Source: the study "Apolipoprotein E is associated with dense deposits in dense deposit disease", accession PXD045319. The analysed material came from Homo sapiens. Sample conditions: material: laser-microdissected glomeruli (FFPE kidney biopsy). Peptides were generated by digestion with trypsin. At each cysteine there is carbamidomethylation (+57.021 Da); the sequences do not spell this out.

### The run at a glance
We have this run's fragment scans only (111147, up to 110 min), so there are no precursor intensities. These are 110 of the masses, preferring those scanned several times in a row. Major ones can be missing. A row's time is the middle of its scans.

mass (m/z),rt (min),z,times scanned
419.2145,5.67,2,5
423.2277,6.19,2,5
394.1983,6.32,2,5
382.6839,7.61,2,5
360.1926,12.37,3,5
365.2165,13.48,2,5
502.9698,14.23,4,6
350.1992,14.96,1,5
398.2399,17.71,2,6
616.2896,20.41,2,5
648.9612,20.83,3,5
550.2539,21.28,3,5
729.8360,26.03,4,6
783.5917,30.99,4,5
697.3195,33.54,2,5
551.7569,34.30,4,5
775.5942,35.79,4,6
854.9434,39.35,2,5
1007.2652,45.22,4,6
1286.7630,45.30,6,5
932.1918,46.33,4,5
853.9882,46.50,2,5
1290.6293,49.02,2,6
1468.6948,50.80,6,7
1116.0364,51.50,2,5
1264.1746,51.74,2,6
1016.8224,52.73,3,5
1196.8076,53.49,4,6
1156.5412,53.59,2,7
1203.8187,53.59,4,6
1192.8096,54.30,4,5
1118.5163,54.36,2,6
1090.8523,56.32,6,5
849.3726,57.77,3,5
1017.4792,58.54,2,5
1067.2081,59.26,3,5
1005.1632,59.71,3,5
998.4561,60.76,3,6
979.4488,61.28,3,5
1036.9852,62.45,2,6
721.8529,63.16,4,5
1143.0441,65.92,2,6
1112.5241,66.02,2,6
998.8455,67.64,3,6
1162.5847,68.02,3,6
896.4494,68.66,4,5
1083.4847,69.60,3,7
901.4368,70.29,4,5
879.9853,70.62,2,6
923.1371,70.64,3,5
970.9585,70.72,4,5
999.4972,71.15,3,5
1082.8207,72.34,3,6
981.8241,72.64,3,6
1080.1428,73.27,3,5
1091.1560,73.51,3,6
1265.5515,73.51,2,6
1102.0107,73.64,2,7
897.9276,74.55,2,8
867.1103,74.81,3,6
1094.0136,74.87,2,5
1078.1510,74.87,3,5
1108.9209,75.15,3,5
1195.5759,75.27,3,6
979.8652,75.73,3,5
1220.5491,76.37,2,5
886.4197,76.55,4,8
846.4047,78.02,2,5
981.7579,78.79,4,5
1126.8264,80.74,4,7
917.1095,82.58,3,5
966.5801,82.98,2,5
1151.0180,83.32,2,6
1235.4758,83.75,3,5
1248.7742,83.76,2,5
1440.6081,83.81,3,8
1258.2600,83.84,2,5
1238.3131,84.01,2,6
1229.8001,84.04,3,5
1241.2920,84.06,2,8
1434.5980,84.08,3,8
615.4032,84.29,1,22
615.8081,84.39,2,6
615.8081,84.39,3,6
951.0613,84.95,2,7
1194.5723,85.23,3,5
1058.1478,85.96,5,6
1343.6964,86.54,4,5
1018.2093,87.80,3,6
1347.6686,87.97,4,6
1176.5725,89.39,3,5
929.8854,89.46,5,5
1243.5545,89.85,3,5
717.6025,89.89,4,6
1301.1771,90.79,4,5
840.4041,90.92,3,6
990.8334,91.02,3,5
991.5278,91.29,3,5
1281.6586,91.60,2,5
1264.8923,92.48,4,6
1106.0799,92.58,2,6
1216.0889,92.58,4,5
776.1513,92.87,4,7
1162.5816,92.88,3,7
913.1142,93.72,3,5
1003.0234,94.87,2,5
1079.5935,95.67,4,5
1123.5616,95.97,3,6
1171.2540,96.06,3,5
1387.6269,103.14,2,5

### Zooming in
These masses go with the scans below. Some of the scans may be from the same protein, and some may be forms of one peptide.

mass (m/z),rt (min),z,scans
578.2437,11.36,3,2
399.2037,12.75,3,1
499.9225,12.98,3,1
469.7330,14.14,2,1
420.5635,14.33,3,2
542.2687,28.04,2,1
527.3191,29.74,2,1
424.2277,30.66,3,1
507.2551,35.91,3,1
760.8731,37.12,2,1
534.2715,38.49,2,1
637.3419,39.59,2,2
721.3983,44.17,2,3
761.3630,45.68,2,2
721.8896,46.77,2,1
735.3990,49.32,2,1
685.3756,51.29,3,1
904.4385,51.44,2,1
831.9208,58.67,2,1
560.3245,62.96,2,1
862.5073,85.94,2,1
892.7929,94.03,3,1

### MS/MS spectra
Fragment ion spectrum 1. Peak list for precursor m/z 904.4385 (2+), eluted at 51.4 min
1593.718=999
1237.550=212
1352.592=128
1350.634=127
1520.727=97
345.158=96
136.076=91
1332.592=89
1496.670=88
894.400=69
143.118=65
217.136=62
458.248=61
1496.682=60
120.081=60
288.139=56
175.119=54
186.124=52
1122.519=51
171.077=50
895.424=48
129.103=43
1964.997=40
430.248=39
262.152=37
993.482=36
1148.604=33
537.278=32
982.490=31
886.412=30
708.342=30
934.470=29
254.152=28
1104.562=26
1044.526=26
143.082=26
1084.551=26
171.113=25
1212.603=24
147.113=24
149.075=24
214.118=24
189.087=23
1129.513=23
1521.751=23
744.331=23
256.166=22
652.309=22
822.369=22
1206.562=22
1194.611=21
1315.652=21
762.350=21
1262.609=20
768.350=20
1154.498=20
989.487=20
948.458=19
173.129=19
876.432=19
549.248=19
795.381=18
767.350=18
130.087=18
Identified fragments:
- y1, 175.119
- y4, 537.278
- y5, 652.309
- y7, 894.400
- y8, 993.482
- y9, 1122.519
- y10, 1237.550
- y11, 1350.634
- y13, 1520.727
- b2, 288.139
- b3, 345.158
- b4, 458.248
- y6-H2O, 762.350
- a4, 430.248
- parent-H2O++, 895.424
- imm(F), 120.081
Call: MK[Formyl]GLIDEVNQDFTNR [0.90]
Source protein: Fibrinogen alpha chain (FGA, P02671)

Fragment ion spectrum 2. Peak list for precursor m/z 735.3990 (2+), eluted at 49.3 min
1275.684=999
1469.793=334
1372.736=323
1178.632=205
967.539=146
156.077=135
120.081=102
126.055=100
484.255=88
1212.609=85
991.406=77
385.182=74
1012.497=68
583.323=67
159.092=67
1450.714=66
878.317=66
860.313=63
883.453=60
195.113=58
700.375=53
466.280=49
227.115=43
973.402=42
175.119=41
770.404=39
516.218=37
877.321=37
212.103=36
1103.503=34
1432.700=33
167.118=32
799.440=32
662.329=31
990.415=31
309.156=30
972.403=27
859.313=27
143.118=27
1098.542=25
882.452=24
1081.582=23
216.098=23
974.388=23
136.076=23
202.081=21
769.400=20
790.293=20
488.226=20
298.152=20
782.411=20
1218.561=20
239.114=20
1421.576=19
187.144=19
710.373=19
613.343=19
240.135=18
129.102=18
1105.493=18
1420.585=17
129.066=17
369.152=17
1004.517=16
Identified fragments:
- y1, 175.119
- y4, 466.280
- y5, 613.343
- y6, 700.375
- y7, 799.440
- y9, 967.539
- y10, 1081.582
- y11, 1178.632
- y12, 1275.684
- y13, 1372.736
- b2, 195.113
- b10, 1004.517
- y7-NH3, 782.411
- a2, 167.118
- parent, 1469.793
- int(PN), 212.103
- int(PPN), 309.156
- imm(F), 120.081
Call: PPPPNPAVSFPPPR [0.99]
Source protein: Protein MAL2 (MAL2, Q969L2)

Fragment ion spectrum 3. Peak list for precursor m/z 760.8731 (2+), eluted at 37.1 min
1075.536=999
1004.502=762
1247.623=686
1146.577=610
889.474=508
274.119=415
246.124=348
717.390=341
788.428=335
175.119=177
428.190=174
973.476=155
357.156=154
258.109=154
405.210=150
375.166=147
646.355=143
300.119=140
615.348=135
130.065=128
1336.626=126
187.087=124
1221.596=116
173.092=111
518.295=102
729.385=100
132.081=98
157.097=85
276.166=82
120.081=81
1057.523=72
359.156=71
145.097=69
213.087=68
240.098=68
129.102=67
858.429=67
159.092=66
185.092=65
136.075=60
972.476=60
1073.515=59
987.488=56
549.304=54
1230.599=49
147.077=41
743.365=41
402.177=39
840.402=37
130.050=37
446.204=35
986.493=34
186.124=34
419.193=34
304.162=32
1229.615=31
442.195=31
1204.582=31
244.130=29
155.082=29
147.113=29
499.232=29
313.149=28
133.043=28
Identified fragments:
- y1, 175.119
- y2, 304.162
- y3, 405.210
- y4, 518.295
- y5, 646.355
- y6, 717.390
- y7, 788.428
- y8, 889.474
- y9, 1004.502
- y10, 1075.536
- y11, 1146.577
- y12, 1247.623
- b2, 274.119
- b3, 375.166
- b4, 446.204
- y9-H2O, 986.493
- y10-H2O, 1057.523
- y12-H2O, 1229.615
- y12-NH3, 1230.599
- b3-H2O, 357.156
- b4-H2O, 428.190
- b5-H2O, 499.232
- a2, 246.124
- int(TA-CO), 145.097
- int(TA-H2O), 155.082
- int(TA), 173.092
- int(TAA), 244.130
- int(AAD), 258.109
- int(TAAD), 359.156
- imm(W), 159.092
Call: SWTAADTAAQITQ[Deamidated]R [0.99]
Source protein: HLA class I histocompatibility antigen, B alpha chain (HLA-B, P01889) (or a close relative)

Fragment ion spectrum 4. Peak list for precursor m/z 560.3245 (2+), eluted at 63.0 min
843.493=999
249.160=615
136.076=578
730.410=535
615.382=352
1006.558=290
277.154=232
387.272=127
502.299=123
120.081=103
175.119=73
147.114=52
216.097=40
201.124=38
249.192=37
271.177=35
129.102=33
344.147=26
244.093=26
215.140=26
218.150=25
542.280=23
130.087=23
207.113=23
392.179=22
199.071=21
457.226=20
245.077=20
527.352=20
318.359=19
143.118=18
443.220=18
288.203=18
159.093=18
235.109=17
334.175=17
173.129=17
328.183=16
Identified fragments:
- y1, 175.119
- y2, 288.203
- y3, 387.272
- y4, 502.299
- y5, 615.382
- y6, 730.410
- y7, 843.493
- y8, 1006.558
- b2, 277.154
- y2-NH3, 271.177
- a2, 249.160
- int(DLD), 344.147
- int(YLD), 392.179
- imm(Y), 136.076
Call: LYLDLDVIR [0.99]
Source protein: Multimerin-2 (MMRN2, Q9H8L6)

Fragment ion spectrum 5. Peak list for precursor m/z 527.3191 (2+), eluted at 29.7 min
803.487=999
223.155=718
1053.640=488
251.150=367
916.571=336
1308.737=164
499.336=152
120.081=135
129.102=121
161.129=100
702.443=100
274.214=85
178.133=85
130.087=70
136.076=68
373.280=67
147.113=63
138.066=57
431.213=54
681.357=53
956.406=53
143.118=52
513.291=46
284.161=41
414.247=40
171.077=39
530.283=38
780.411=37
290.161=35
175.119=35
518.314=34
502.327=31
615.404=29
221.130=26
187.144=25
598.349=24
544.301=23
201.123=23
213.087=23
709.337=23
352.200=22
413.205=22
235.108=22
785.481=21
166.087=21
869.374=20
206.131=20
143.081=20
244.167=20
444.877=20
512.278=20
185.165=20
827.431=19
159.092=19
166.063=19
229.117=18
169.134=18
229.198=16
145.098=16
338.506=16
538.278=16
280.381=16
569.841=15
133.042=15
Identified fragments: no assignments
Call: unidentified

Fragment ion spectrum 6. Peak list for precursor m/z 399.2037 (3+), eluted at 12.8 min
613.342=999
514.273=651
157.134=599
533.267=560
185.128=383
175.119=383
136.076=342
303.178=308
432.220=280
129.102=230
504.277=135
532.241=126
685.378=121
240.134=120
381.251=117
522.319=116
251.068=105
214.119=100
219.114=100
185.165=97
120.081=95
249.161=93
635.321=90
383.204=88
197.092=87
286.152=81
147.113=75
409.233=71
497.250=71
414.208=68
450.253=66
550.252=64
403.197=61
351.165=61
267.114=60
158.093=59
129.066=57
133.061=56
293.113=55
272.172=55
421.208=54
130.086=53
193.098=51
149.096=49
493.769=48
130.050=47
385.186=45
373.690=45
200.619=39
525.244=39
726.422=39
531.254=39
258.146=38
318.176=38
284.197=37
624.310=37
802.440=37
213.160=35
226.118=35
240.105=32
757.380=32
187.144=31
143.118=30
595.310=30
Identified fragments:
- y1, 175.119
- y2, 303.178
- y3, 432.220
- y4, 533.267
- b2, 258.146
- b3, 421.208
- b4, 550.252
- y1-NH3, 158.093
- y2-NH3, 286.152
- y3-H2O, 414.208
- y6-H2O, 757.380
- b2-H2O, 240.134
- b3-H2O, 403.197
- b4-H2O, 532.241
- b4-NH3++, 267.114
- b6-H2O++, 373.690
- imm(Y), 136.076
Call: EKYEITEQR [0.99]
Source protein: Large ribosomal subunit protein eL6 (RPL6, Q02878)

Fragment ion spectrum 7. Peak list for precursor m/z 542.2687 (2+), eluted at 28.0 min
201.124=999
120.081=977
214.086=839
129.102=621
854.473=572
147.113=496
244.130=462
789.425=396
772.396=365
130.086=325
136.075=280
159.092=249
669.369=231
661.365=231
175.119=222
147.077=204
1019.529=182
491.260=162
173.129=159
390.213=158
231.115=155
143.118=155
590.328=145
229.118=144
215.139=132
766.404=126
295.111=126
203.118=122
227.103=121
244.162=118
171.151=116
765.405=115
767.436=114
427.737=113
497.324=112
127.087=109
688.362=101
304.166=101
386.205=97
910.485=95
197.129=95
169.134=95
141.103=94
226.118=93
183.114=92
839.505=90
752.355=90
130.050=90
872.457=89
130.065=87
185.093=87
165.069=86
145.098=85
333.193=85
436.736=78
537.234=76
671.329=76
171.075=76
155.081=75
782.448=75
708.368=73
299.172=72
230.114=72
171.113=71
Identified fragments:
- y1, 147.113
- y2, 333.193
- y3, 390.213
- y4, 491.260
- y5, 590.328
- y6, 661.365
- y7, 789.425
- b2, 295.111
- y1-H2O, 129.102
- y1-NH3, 130.086
- y7-NH3, 772.396
- y7-H2O++, 386.205
- y8-CH4SO, 872.457
- b2-CH4SO, 231.115
- int(QAV), 299.172
- imm(F), 120.081
- imm(W), 159.092
Call: FM[Oxidation]QAVTGWK [0.99]
Source protein: Angiotensinogen (AGT, P01019)

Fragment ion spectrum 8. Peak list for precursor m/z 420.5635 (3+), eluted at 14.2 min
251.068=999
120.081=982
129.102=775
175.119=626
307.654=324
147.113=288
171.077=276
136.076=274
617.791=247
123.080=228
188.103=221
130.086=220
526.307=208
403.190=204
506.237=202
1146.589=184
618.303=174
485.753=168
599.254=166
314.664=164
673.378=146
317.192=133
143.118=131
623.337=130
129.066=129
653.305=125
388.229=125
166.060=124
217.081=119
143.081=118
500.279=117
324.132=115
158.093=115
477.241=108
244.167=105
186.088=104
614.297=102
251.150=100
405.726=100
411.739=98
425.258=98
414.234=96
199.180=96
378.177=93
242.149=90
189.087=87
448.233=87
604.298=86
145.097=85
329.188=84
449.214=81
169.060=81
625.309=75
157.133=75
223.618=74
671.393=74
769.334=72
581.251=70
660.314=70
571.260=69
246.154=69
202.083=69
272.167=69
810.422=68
Identified fragments:
- y1, 175.119
- y3, 425.258
- y4, 526.307
- y5, 673.378
- y6, 810.422
- y6++, 405.726
- y9, 1146.589
- b2, 251.150
- y1-NH3, 158.093
- imm(F), 120.081
Call: LHAQHFTLHR [0.99]
Source protein: Multimerin-2 (MMRN2, Q9H8L6)

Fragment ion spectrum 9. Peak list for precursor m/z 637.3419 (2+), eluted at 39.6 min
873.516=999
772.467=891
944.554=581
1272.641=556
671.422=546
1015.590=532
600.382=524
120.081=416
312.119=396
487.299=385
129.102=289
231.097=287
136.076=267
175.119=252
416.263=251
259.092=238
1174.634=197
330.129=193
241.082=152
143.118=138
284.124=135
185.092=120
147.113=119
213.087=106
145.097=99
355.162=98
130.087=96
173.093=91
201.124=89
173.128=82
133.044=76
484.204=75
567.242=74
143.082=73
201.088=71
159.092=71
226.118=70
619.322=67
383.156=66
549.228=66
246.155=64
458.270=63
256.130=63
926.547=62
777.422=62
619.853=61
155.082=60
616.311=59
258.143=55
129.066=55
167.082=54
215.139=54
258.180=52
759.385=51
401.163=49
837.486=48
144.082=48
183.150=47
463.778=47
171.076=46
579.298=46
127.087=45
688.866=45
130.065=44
Identified fragments:
- y1, 175.119
- y2, 246.155
- y4, 416.263
- y5, 487.299
- y6, 600.382
- y7, 671.422
- y8, 772.467
- y9, 873.516
- y10, 944.554
- y11, 1015.590
- b2, 259.092
- b3, 330.129
- b4, 401.163
- y10-H2O, 926.547
- y10-H2O++, 463.778
- b2-H2O, 241.082
- b3-H2O, 312.119
- b4-H2O, 383.156
- b5-H2O, 484.204
- a2, 231.097
- int(AG), 129.066
- int(AA), 143.082
- int(AT-CO), 145.097
- int(AT-H2O), 155.082
- int(AT), 173.093
- int(EA), 201.088
Call: EEAATTALAGLAR [0.99]
Source protein: Multimerin-2 (MMRN2, Q9H8L6)

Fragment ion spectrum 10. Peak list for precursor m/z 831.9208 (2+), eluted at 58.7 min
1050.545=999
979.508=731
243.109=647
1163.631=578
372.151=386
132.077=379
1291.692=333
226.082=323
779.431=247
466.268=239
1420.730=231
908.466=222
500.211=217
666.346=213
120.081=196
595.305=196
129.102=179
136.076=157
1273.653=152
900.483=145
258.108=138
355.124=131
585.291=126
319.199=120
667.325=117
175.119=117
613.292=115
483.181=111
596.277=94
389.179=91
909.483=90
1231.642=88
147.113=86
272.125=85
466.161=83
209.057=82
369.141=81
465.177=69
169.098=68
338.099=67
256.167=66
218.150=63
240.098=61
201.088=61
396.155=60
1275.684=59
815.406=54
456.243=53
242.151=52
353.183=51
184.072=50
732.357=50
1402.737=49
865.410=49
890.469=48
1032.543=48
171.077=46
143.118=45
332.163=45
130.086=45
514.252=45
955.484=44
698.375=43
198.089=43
Identified fragments:
- y1, 147.113
- y2, 218.150
- y3, 319.199
- y4, 466.268
- y5, 595.305
- y6, 666.346
- y7, 779.431
- y8, 908.466
- y9, 979.508
- y10, 1050.545
- y11, 1163.631
- y12, 1291.692
- y13, 1420.730
- b2, 243.109
- b3, 372.151
- b4, 500.211
- b5, 613.292
- y1-H2O, 129.102
- y1-NH3, 130.086
- y8-H2O, 890.469
- y10-H2O, 1032.543
- b2-NH3, 226.082
- b3-NH3, 355.124
- b4-NH3, 483.181
- int(AE), 201.088
- int(QE-H2O), 240.098
- int(QL), 242.151
- int(LAA), 256.167
- int(QE), 258.108
- int(AAE), 272.125
- imm(F), 120.081
Call: NQEQLAAELAEFTAK [0.99]
Source protein: Radixin (RDX, P35241)

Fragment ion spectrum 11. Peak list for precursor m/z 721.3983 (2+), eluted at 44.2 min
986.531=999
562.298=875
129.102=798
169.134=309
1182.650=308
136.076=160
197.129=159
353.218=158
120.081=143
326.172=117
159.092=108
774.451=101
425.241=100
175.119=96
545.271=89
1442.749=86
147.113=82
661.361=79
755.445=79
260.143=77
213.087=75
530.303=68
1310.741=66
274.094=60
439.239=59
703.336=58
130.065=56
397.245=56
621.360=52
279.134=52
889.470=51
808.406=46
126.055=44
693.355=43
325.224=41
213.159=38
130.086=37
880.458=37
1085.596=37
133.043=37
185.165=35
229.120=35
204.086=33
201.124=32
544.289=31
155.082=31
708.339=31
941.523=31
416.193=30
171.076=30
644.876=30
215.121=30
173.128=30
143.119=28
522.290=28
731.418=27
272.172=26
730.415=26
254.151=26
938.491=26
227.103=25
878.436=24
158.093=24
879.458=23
Identified fragments:
- y1, 147.113
- y5, 562.298
- y6, 661.361
- y7, 774.451
- y8, 889.470
- y9, 986.531
- y10, 1085.596
- y11, 1182.650
- y12, 1310.741
- b2, 260.143
- y1-H2O, 129.102
- y1-NH3, 130.086
- y5-NH3, 545.271
- b4-NH3, 439.239
- int(PG), 155.082
- int(PV-CO), 169.134
- int(LV-CO), 185.165
- int(PV), 197.129
- int(DL-CO), 201.124
- int(PD), 213.087
- int(LV), 213.159
- int(DL), 229.120
- int(VPG), 254.151
- int(KPV), 325.224
- int(PDL), 326.172
- int(PGNF), 416.193
- int(VPDL), 425.241
- int(PVPDL), 522.290
- int(PVPDLV), 621.360
- imm(F), 120.081
Call: MKPVPDLVPGNFK [0.99]
Source protein: Fibrinogen alpha chain (FGA, P02671)

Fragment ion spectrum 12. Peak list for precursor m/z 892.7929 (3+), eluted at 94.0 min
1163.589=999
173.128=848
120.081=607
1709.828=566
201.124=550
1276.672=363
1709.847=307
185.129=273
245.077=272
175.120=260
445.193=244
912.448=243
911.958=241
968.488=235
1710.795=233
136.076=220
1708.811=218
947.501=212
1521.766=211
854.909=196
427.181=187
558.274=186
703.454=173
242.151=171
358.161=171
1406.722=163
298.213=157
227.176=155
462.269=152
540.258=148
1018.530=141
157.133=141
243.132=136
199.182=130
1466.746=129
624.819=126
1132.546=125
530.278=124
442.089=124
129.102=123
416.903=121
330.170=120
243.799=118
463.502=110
Identified fragments:
- y1, 175.120
- y4, 462.269
- y6, 703.454
- y8, 947.501
- y10, 1163.589
- y11, 1276.672
- y15, 1708.811
- y15++, 854.909
- b2, 201.124
- b3, 330.170
- b4, 445.193
- b5, 558.274
- y9-NH3++, 530.278
- b4-H2O, 427.181
- b5-H2O, 540.258
- a2, 173.128
- int(IA-CO), 157.133
- int(IA), 185.129
- int(II-CO), 199.182
- int(II), 227.176
- int(LQ[Deamidated]), 243.132
- int(Q[Deamidated]D), 245.077
- int(IIA), 298.213
- int(LQ[Deamidated]D), 358.161
Call: SLQ[Deamidated]DIIAILGMDELSEEDKLTVSR [0.90]
Source protein: ATP synthase F(1) complex subunit beta, mitochondrial (ATP5F1B, P06576)

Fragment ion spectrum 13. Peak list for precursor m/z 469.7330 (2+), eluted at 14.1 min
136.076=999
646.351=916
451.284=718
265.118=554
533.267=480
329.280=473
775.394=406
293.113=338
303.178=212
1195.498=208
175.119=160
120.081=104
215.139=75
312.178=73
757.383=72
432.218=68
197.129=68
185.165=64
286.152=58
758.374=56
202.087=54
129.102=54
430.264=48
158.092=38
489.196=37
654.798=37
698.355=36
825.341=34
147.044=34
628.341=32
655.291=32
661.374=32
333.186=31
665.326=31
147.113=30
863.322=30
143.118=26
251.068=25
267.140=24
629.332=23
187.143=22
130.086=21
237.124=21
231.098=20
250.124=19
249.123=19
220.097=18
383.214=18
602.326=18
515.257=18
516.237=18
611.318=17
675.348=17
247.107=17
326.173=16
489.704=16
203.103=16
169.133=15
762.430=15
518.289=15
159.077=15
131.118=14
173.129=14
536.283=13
Against scan 6, this peptide measures about 257.14 Da lighter. Recurring here: that scan's y1, y2, y3 and y4. Moved by the same mass: that scan's b4 to 293.113 (b2 here).
Identified fragments:
- y1, 175.119
- y2, 303.178
- y3, 432.218
- y4, 533.267
- y4++, 267.140
- y5, 646.351
- y6, 775.394
- b2, 293.113
- y1-NH3, 158.092
- y2-NH3, 286.152
- y4-H2O, 515.257
- y4-NH3, 516.237
- y5-H2O, 628.341
- y6-H2O, 757.383
- y6-NH3, 758.374
- a2, 265.118
- int(IT-CO), 187.143
- int(IT-H2O), 197.129
- int(TE-CO), 203.103
- int(IT), 215.139
- int(TE), 231.098
- imm(Y), 136.076
Call: YEITEQR [0.99]
Source protein: Large ribosomal subunit protein eL6 (RPL6, Q02878)

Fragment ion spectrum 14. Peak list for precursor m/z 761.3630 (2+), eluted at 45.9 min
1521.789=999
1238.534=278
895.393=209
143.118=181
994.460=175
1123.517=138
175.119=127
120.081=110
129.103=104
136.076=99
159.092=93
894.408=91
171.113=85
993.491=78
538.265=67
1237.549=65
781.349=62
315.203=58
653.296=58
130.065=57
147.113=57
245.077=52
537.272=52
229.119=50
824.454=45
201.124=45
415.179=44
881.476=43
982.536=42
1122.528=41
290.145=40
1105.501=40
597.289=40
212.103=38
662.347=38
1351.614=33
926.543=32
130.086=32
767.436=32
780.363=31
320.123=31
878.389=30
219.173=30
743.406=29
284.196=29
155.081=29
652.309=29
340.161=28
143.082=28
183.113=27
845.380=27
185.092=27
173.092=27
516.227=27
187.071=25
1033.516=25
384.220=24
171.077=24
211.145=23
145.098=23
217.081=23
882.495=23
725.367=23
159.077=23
Identified fragments:
- y1, 175.119
- y2, 290.145
- y4, 538.265
- y5, 653.296
- y6, 781.349
- y7, 895.393
- y8, 994.460
- y9, 1123.517
- y10, 1238.534
- y11, 1351.614
- b2, 171.113
- b3, 284.196
- y9-H2O, 1105.501
- a2, 143.118
- imm(F), 120.081
Call: GLIDEVNQDFTN[Deamidated]R [0.98]
Source protein: Fibrinogen alpha chain (FGA, P02671)

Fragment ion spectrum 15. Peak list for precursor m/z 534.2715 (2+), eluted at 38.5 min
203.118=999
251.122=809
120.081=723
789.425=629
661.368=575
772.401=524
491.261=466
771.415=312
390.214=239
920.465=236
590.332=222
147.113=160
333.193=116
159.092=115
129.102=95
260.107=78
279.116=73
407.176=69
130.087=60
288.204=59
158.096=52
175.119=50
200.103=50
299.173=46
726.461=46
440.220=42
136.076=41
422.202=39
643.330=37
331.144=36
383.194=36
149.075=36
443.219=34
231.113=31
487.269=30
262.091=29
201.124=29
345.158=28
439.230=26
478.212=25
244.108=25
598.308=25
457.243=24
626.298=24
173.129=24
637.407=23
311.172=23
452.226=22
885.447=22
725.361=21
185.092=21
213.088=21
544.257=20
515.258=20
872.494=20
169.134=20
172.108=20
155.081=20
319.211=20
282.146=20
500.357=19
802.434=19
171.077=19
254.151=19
Compared with scan 7, this peptide measures about 15.99 Da lighter. Shared peaks include that scan's y1, y2, y3, y4, y5, y6 and y7. Moved by the same mass: that scan's b2 to 279.116.
Identified fragments:
- y1, 147.113
- y2, 333.193
- y3, 390.214
- y4, 491.261
- y5, 590.332
- y6, 661.368
- y7, 789.425
- y8, 920.465
- b2, 279.116
- b3, 407.176
- b4, 478.212
- y1-H2O, 129.102
- y1-NH3, 130.087
- y7-H2O, 771.415
- y7-NH3, 772.401
- y8-NH3++, 452.226
- a2, 251.122
- int(QA-CO), 172.108
- int(VT-CO), 173.129
- int(QA), 200.103
- int(VT), 201.124
- int(GW), 244.108
- int(MQ), 260.107
- int(QAV), 299.173
- int(MQA), 331.144
- int(TGW), 345.158
- imm(F), 120.081
- imm(W), 159.092
Call: FMQAVTGWK [0.99]
Source protein: Angiotensinogen (AGT, P01019)

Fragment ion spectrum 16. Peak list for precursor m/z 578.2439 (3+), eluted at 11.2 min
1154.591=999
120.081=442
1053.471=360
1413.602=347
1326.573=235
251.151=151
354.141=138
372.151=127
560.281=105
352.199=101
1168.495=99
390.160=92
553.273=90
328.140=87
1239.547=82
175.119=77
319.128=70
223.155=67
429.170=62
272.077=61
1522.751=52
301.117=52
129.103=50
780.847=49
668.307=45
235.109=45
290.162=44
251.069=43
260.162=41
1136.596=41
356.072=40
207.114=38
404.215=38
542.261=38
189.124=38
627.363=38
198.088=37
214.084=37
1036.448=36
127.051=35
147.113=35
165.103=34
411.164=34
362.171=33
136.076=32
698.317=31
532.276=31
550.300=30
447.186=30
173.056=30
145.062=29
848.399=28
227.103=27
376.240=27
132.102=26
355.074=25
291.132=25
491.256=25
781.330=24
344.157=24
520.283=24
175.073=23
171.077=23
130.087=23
Identified fragments:
- y1, 175.119
- y4, 553.273
- y5, 668.307
- y8, 1053.471
- y9, 1168.495
- y10, 1239.547
- y11, 1326.573
- y12, 1413.602
- y13++, 780.847
- b2, 173.056
- y8-NH3, 1036.448
- a2, 145.062
- int(AN[Deamidated]N), 301.117
- imm(F), 120.081
- imm(Y), 136.076
Call: GDFSSAN[Deamidated]NRDN[Deamidated]TYNR [0.85]; alternatively GDFSSAN[Deamidated]N[Deamidated]RDNTYNR [0.05]
Source protein: Fibrinogen alpha chain (FGA, P02671)

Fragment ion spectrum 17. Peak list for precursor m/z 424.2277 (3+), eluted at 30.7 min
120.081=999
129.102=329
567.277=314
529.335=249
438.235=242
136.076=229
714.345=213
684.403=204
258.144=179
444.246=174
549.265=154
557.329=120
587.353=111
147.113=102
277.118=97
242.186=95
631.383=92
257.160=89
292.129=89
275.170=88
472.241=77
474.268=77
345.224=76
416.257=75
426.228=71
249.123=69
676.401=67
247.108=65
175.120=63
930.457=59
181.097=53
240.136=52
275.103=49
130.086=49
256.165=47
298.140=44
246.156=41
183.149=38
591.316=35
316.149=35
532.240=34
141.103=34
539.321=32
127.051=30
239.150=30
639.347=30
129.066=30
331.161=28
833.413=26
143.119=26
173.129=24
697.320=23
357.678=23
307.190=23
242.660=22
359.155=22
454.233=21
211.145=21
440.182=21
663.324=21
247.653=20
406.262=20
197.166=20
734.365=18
Identified fragments:
- y1, 147.113
- y2, 275.170
- y3, 438.235
- y4, 567.277
- y5, 714.345
- y5++, 357.678
- b2, 242.186
- b4, 444.246
- b5, 557.329
- y1-H2O, 129.102
- y1-NH3, 130.086
- y2-H2O, 257.160
- y2-NH3, 258.144
- y4-H2O, 549.265
- y5-NH3, 697.320
- b5-H2O, 539.321
- a5, 529.335
- int(FE-CO), 249.123
- int(FE), 277.118
- int(YQ), 292.129
- int(N[Deamidated]SL-H2O), 298.140
- int(N[Deamidated]SL), 316.149
- int(KN[Deamidated]S), 331.161
- int(FEY), 440.182
- imm(F), 120.081
- imm(Y), 136.076
Call: LKN[Deamidated]SLFEYQK [0.95]
Source protein: Fibrinogen alpha chain (FGA, P02671)

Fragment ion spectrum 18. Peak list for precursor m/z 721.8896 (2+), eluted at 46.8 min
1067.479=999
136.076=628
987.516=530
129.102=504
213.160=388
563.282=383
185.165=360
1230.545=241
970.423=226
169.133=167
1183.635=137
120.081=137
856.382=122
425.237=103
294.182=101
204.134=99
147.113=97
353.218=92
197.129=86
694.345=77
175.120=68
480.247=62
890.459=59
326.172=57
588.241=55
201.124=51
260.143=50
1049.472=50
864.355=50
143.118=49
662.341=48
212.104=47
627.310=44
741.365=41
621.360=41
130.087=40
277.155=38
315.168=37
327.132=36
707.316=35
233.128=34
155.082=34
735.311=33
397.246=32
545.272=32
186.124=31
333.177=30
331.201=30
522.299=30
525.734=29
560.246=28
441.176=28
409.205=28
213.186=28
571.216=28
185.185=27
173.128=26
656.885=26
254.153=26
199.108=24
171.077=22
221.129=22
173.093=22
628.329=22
Against scan 11, the neutral mass is about 0.98 Da heavier. The peaks in common include scan 11's b2 and y1. Shifted by that mass: that scan's y5 to 563.282, y6 to 662.341, y8 to 890.459, y9 to 987.516, y11 to 1183.635.
Identified fragments:
- y1, 147.113
- y2, 294.182
- y3, 409.205
- y5, 563.282
- y6, 662.341
- y8, 890.459
- y9, 987.516
- y11, 1183.635
- b2, 260.143
- y1-H2O, 129.102
- y1-NH3, 130.087
- y2-NH3, 277.155
- int(PDL), 326.172
- int(VPDL), 425.237
- int(PVPDLV), 621.360
- imm(F), 120.081
Call: MKPVPDLVPGN[Deamidated]FK [0.90]
Source protein: Fibrinogen alpha chain (FGA, P02671)

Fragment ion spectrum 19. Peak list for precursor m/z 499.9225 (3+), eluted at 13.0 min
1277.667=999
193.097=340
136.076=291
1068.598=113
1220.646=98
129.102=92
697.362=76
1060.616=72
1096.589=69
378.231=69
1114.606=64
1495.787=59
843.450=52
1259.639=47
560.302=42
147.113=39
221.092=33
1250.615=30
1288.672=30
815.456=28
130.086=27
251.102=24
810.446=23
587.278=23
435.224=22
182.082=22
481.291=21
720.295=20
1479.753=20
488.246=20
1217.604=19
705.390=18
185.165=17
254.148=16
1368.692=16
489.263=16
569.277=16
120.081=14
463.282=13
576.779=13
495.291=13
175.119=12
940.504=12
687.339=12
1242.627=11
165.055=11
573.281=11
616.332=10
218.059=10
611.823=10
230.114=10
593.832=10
Identified fragments:
- y1, 147.113
- y4, 489.263
- y5, 560.302
- y6, 697.362
- y7, 810.446
- y1-H2O, 129.102
- y1-NH3, 130.086
Call: KTQ[Deamidated]N[Deamidated]DVLHAENVK [0.50]; alternatively KTQN[Deamidated]DVLHAENVK picked at isotope +1 [0.10]
Source protein: Radixin (RDX, P35241), if the peptide is right

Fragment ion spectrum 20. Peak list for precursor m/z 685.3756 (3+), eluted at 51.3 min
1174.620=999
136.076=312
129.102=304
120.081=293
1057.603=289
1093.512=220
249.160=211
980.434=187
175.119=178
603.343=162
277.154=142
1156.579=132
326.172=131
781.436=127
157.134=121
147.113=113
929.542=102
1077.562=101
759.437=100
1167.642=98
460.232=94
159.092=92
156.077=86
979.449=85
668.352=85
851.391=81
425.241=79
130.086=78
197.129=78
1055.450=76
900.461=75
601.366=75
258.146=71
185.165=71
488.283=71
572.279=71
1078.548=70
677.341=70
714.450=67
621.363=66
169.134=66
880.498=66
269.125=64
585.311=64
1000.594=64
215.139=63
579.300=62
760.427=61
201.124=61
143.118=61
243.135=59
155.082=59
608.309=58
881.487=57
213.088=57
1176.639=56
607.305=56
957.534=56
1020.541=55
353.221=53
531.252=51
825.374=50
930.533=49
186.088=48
Identified fragments:
- y1, 147.113
- y5, 603.343
- y6, 759.437
- y8, 1020.541
- y9, 1077.562
- y10, 1174.620
- b6, 668.352
- b7, 781.436
- b8, 880.498
- y1-H2O, 129.102
- y1-NH3, 130.086
- y2-NH3, 258.146
- y10-NH3++, 579.300
- b16-H2O++, 881.487
- int(PGN), 269.125
- int(PDL), 326.172
- int(VPDL), 425.241
- int(PGNFK[Formyl]), 572.279
- int(PVPDLV), 621.363
- imm(F), 120.081
Call: MKPVPDLVPGNFK[Formyl]SQLQK [0.40]
Source protein: Fibrinogen alpha chain (FGA, P02671), if the peptide is right

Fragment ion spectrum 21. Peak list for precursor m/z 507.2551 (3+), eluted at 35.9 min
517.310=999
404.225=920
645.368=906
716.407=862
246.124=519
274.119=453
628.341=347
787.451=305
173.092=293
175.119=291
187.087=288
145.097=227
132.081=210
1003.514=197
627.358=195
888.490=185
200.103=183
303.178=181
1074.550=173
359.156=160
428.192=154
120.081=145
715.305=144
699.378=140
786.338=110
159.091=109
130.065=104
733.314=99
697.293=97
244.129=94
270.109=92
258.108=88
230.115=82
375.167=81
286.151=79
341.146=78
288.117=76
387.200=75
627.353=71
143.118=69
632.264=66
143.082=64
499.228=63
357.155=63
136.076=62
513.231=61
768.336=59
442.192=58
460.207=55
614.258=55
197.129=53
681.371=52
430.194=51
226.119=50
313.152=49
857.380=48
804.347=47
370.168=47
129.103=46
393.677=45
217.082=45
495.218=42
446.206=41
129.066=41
Compared with scan 3, this peptide measures about 0.99 Da lighter. The peaks in common include scan 3's b2, b3, b4 and y1. Moved by the same mass: scan 3's y2 to 303.178, y3 to 404.225, y4 to 517.310, y5 to 645.368, y6 to 716.407.
Identified fragments:
- y1, 175.119
- y2, 303.178
- y3, 404.225
- y4, 517.310
- y5, 645.368
- y6, 716.407
- y7, 787.451
- y8, 888.490
- y9, 1003.514
- y10, 1074.550
- b2, 274.119
- b3, 375.167
- b4, 446.206
- b6, 632.264
- b7, 733.314
- b8, 804.347
- y2-NH3, 286.151
- y3-NH3, 387.200
- y5-H2O, 627.358
- y5-NH3, 628.341
- y6-NH3, 699.378
- b3-H2O, 357.155
- b4-H2O, 428.192
- b5-H2O, 499.228
- b6-H2O, 614.258
- b7-H2O, 715.305
- b8-H2O, 786.338
- b9-H2O, 857.380
- a2, 246.124
- int(AA), 143.082
- int(TA-CO), 145.097
- int(TA), 173.092
- int(AQ), 200.103
- int(DT), 217.082
- int(TAA-H2O), 226.119
- int(TQ), 230.115
- int(TAA), 244.129
- int(AAD), 258.108
- int(ADT-H2O), 270.109
- int(ADT), 288.117
- int(TAAD), 359.156
- imm(W), 159.091
Call: SWTAADTAAQITQR [0.99]
Source protein: HLA class I histocompatibility antigen, B alpha chain (HLA-B, P01889) (or a close relative)

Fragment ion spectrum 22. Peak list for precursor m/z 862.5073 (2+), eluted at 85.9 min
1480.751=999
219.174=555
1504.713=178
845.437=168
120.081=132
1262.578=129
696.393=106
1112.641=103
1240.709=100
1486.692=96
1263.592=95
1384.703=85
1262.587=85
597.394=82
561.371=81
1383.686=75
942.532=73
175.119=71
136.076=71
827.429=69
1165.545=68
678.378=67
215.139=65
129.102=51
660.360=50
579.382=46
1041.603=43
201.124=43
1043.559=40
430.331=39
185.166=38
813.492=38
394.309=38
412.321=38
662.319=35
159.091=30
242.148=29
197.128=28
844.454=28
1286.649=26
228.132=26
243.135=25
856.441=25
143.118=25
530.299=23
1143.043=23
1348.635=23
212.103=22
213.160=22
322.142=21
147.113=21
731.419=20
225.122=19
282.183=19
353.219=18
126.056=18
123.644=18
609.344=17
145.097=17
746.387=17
Identified fragments:
- y1, 175.119
- y5, 530.299
- y8, 813.492
- y9, 942.532
- y10, 1041.603
- y11, 1112.641
- y12, 1240.709
- b2, 213.160
- b3-H2O, 282.183
- b4-H2O, 353.219
- a2, 185.166
Call: VLSALQAVQ[Deamidated]GLLVAQGR [0.90]
Source protein: Angiotensinogen (AGT, P01019)

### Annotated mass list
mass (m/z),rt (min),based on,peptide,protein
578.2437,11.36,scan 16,GDFSSAN[Deamidated]NRDN[Deamidated]TYNR (site uncertain),FGA
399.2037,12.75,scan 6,EKYEITEQR,RPL6
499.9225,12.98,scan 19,KTQ[Deamidated]N[Deamidated]DVLHAENVK (uncertain),"RDX, if the peptide is right"
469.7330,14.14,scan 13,YEITEQR,RPL6
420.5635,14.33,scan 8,LHAQHFTLHR,MMRN2
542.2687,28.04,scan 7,FM[Oxidation]QAVTGWK,AGT
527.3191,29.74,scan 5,unknown,-
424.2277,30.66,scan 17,LKN[Deamidated]SLFEYQK,FGA
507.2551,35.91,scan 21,SWTAADTAAQITQR,HLA-B (or a close relative)
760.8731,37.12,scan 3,SWTAADTAAQITQ[Deamidated]R,HLA-B (or a close relative)
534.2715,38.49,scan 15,FMQAVTGWK,AGT
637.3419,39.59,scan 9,EEAATTALAGLAR,MMRN2
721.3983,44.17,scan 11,MKPVPDLVPGNFK,FGA
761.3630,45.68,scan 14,GLIDEVNQDFTN[Deamidated]R,FGA
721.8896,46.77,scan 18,MKPVPDLVPGN[Deamidated]FK,FGA
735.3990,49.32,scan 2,PPPPNPAVSFPPPR,MAL2
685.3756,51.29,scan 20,MKPVPDLVPGNFK[Formyl]SQLQK (only a guess),"FGA, if the peptide is right"
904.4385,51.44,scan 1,MK[Formyl]GLIDEVNQDFTNR,FGA
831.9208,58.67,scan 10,NQEQLAAELAEFTAK,RDX
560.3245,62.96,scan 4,LYLDLDVIR,MMRN2
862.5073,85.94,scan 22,VLSALQAVQ[Deamidated]GLLVAQGR,AGT
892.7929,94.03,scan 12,SLQ[Deamidated]DIIAILGMDELSEEDKLTVSR,ATP5F1B

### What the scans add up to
- Scans 1, 11, 14, 16, 17 and 18: 5 peptides of Fibrinogen alpha chain (FGA, P02671). These scans cover residues 70-84, 88-97, 115-129 and 226-238 of its 866 residues. Scan 20 may belong here too.
- Scans 4, 8 and 9: 3 peptides of Multimerin-2 (MMRN2, Q9H8L6). These scans cover residues 315-324, 497-505 and 687-699 of its 949 residues.
- Scans 6 and 13: 2 peptides of Large ribosomal subunit protein eL6 (RPL6, Q02878). These scans cover residues 238-246 of its 288 residues.
- Scans 7, 15 and 22: 2 peptides of Angiotensinogen (AGT, P01019). These scans cover residues 171-187 and 245-253 of its 476 residues.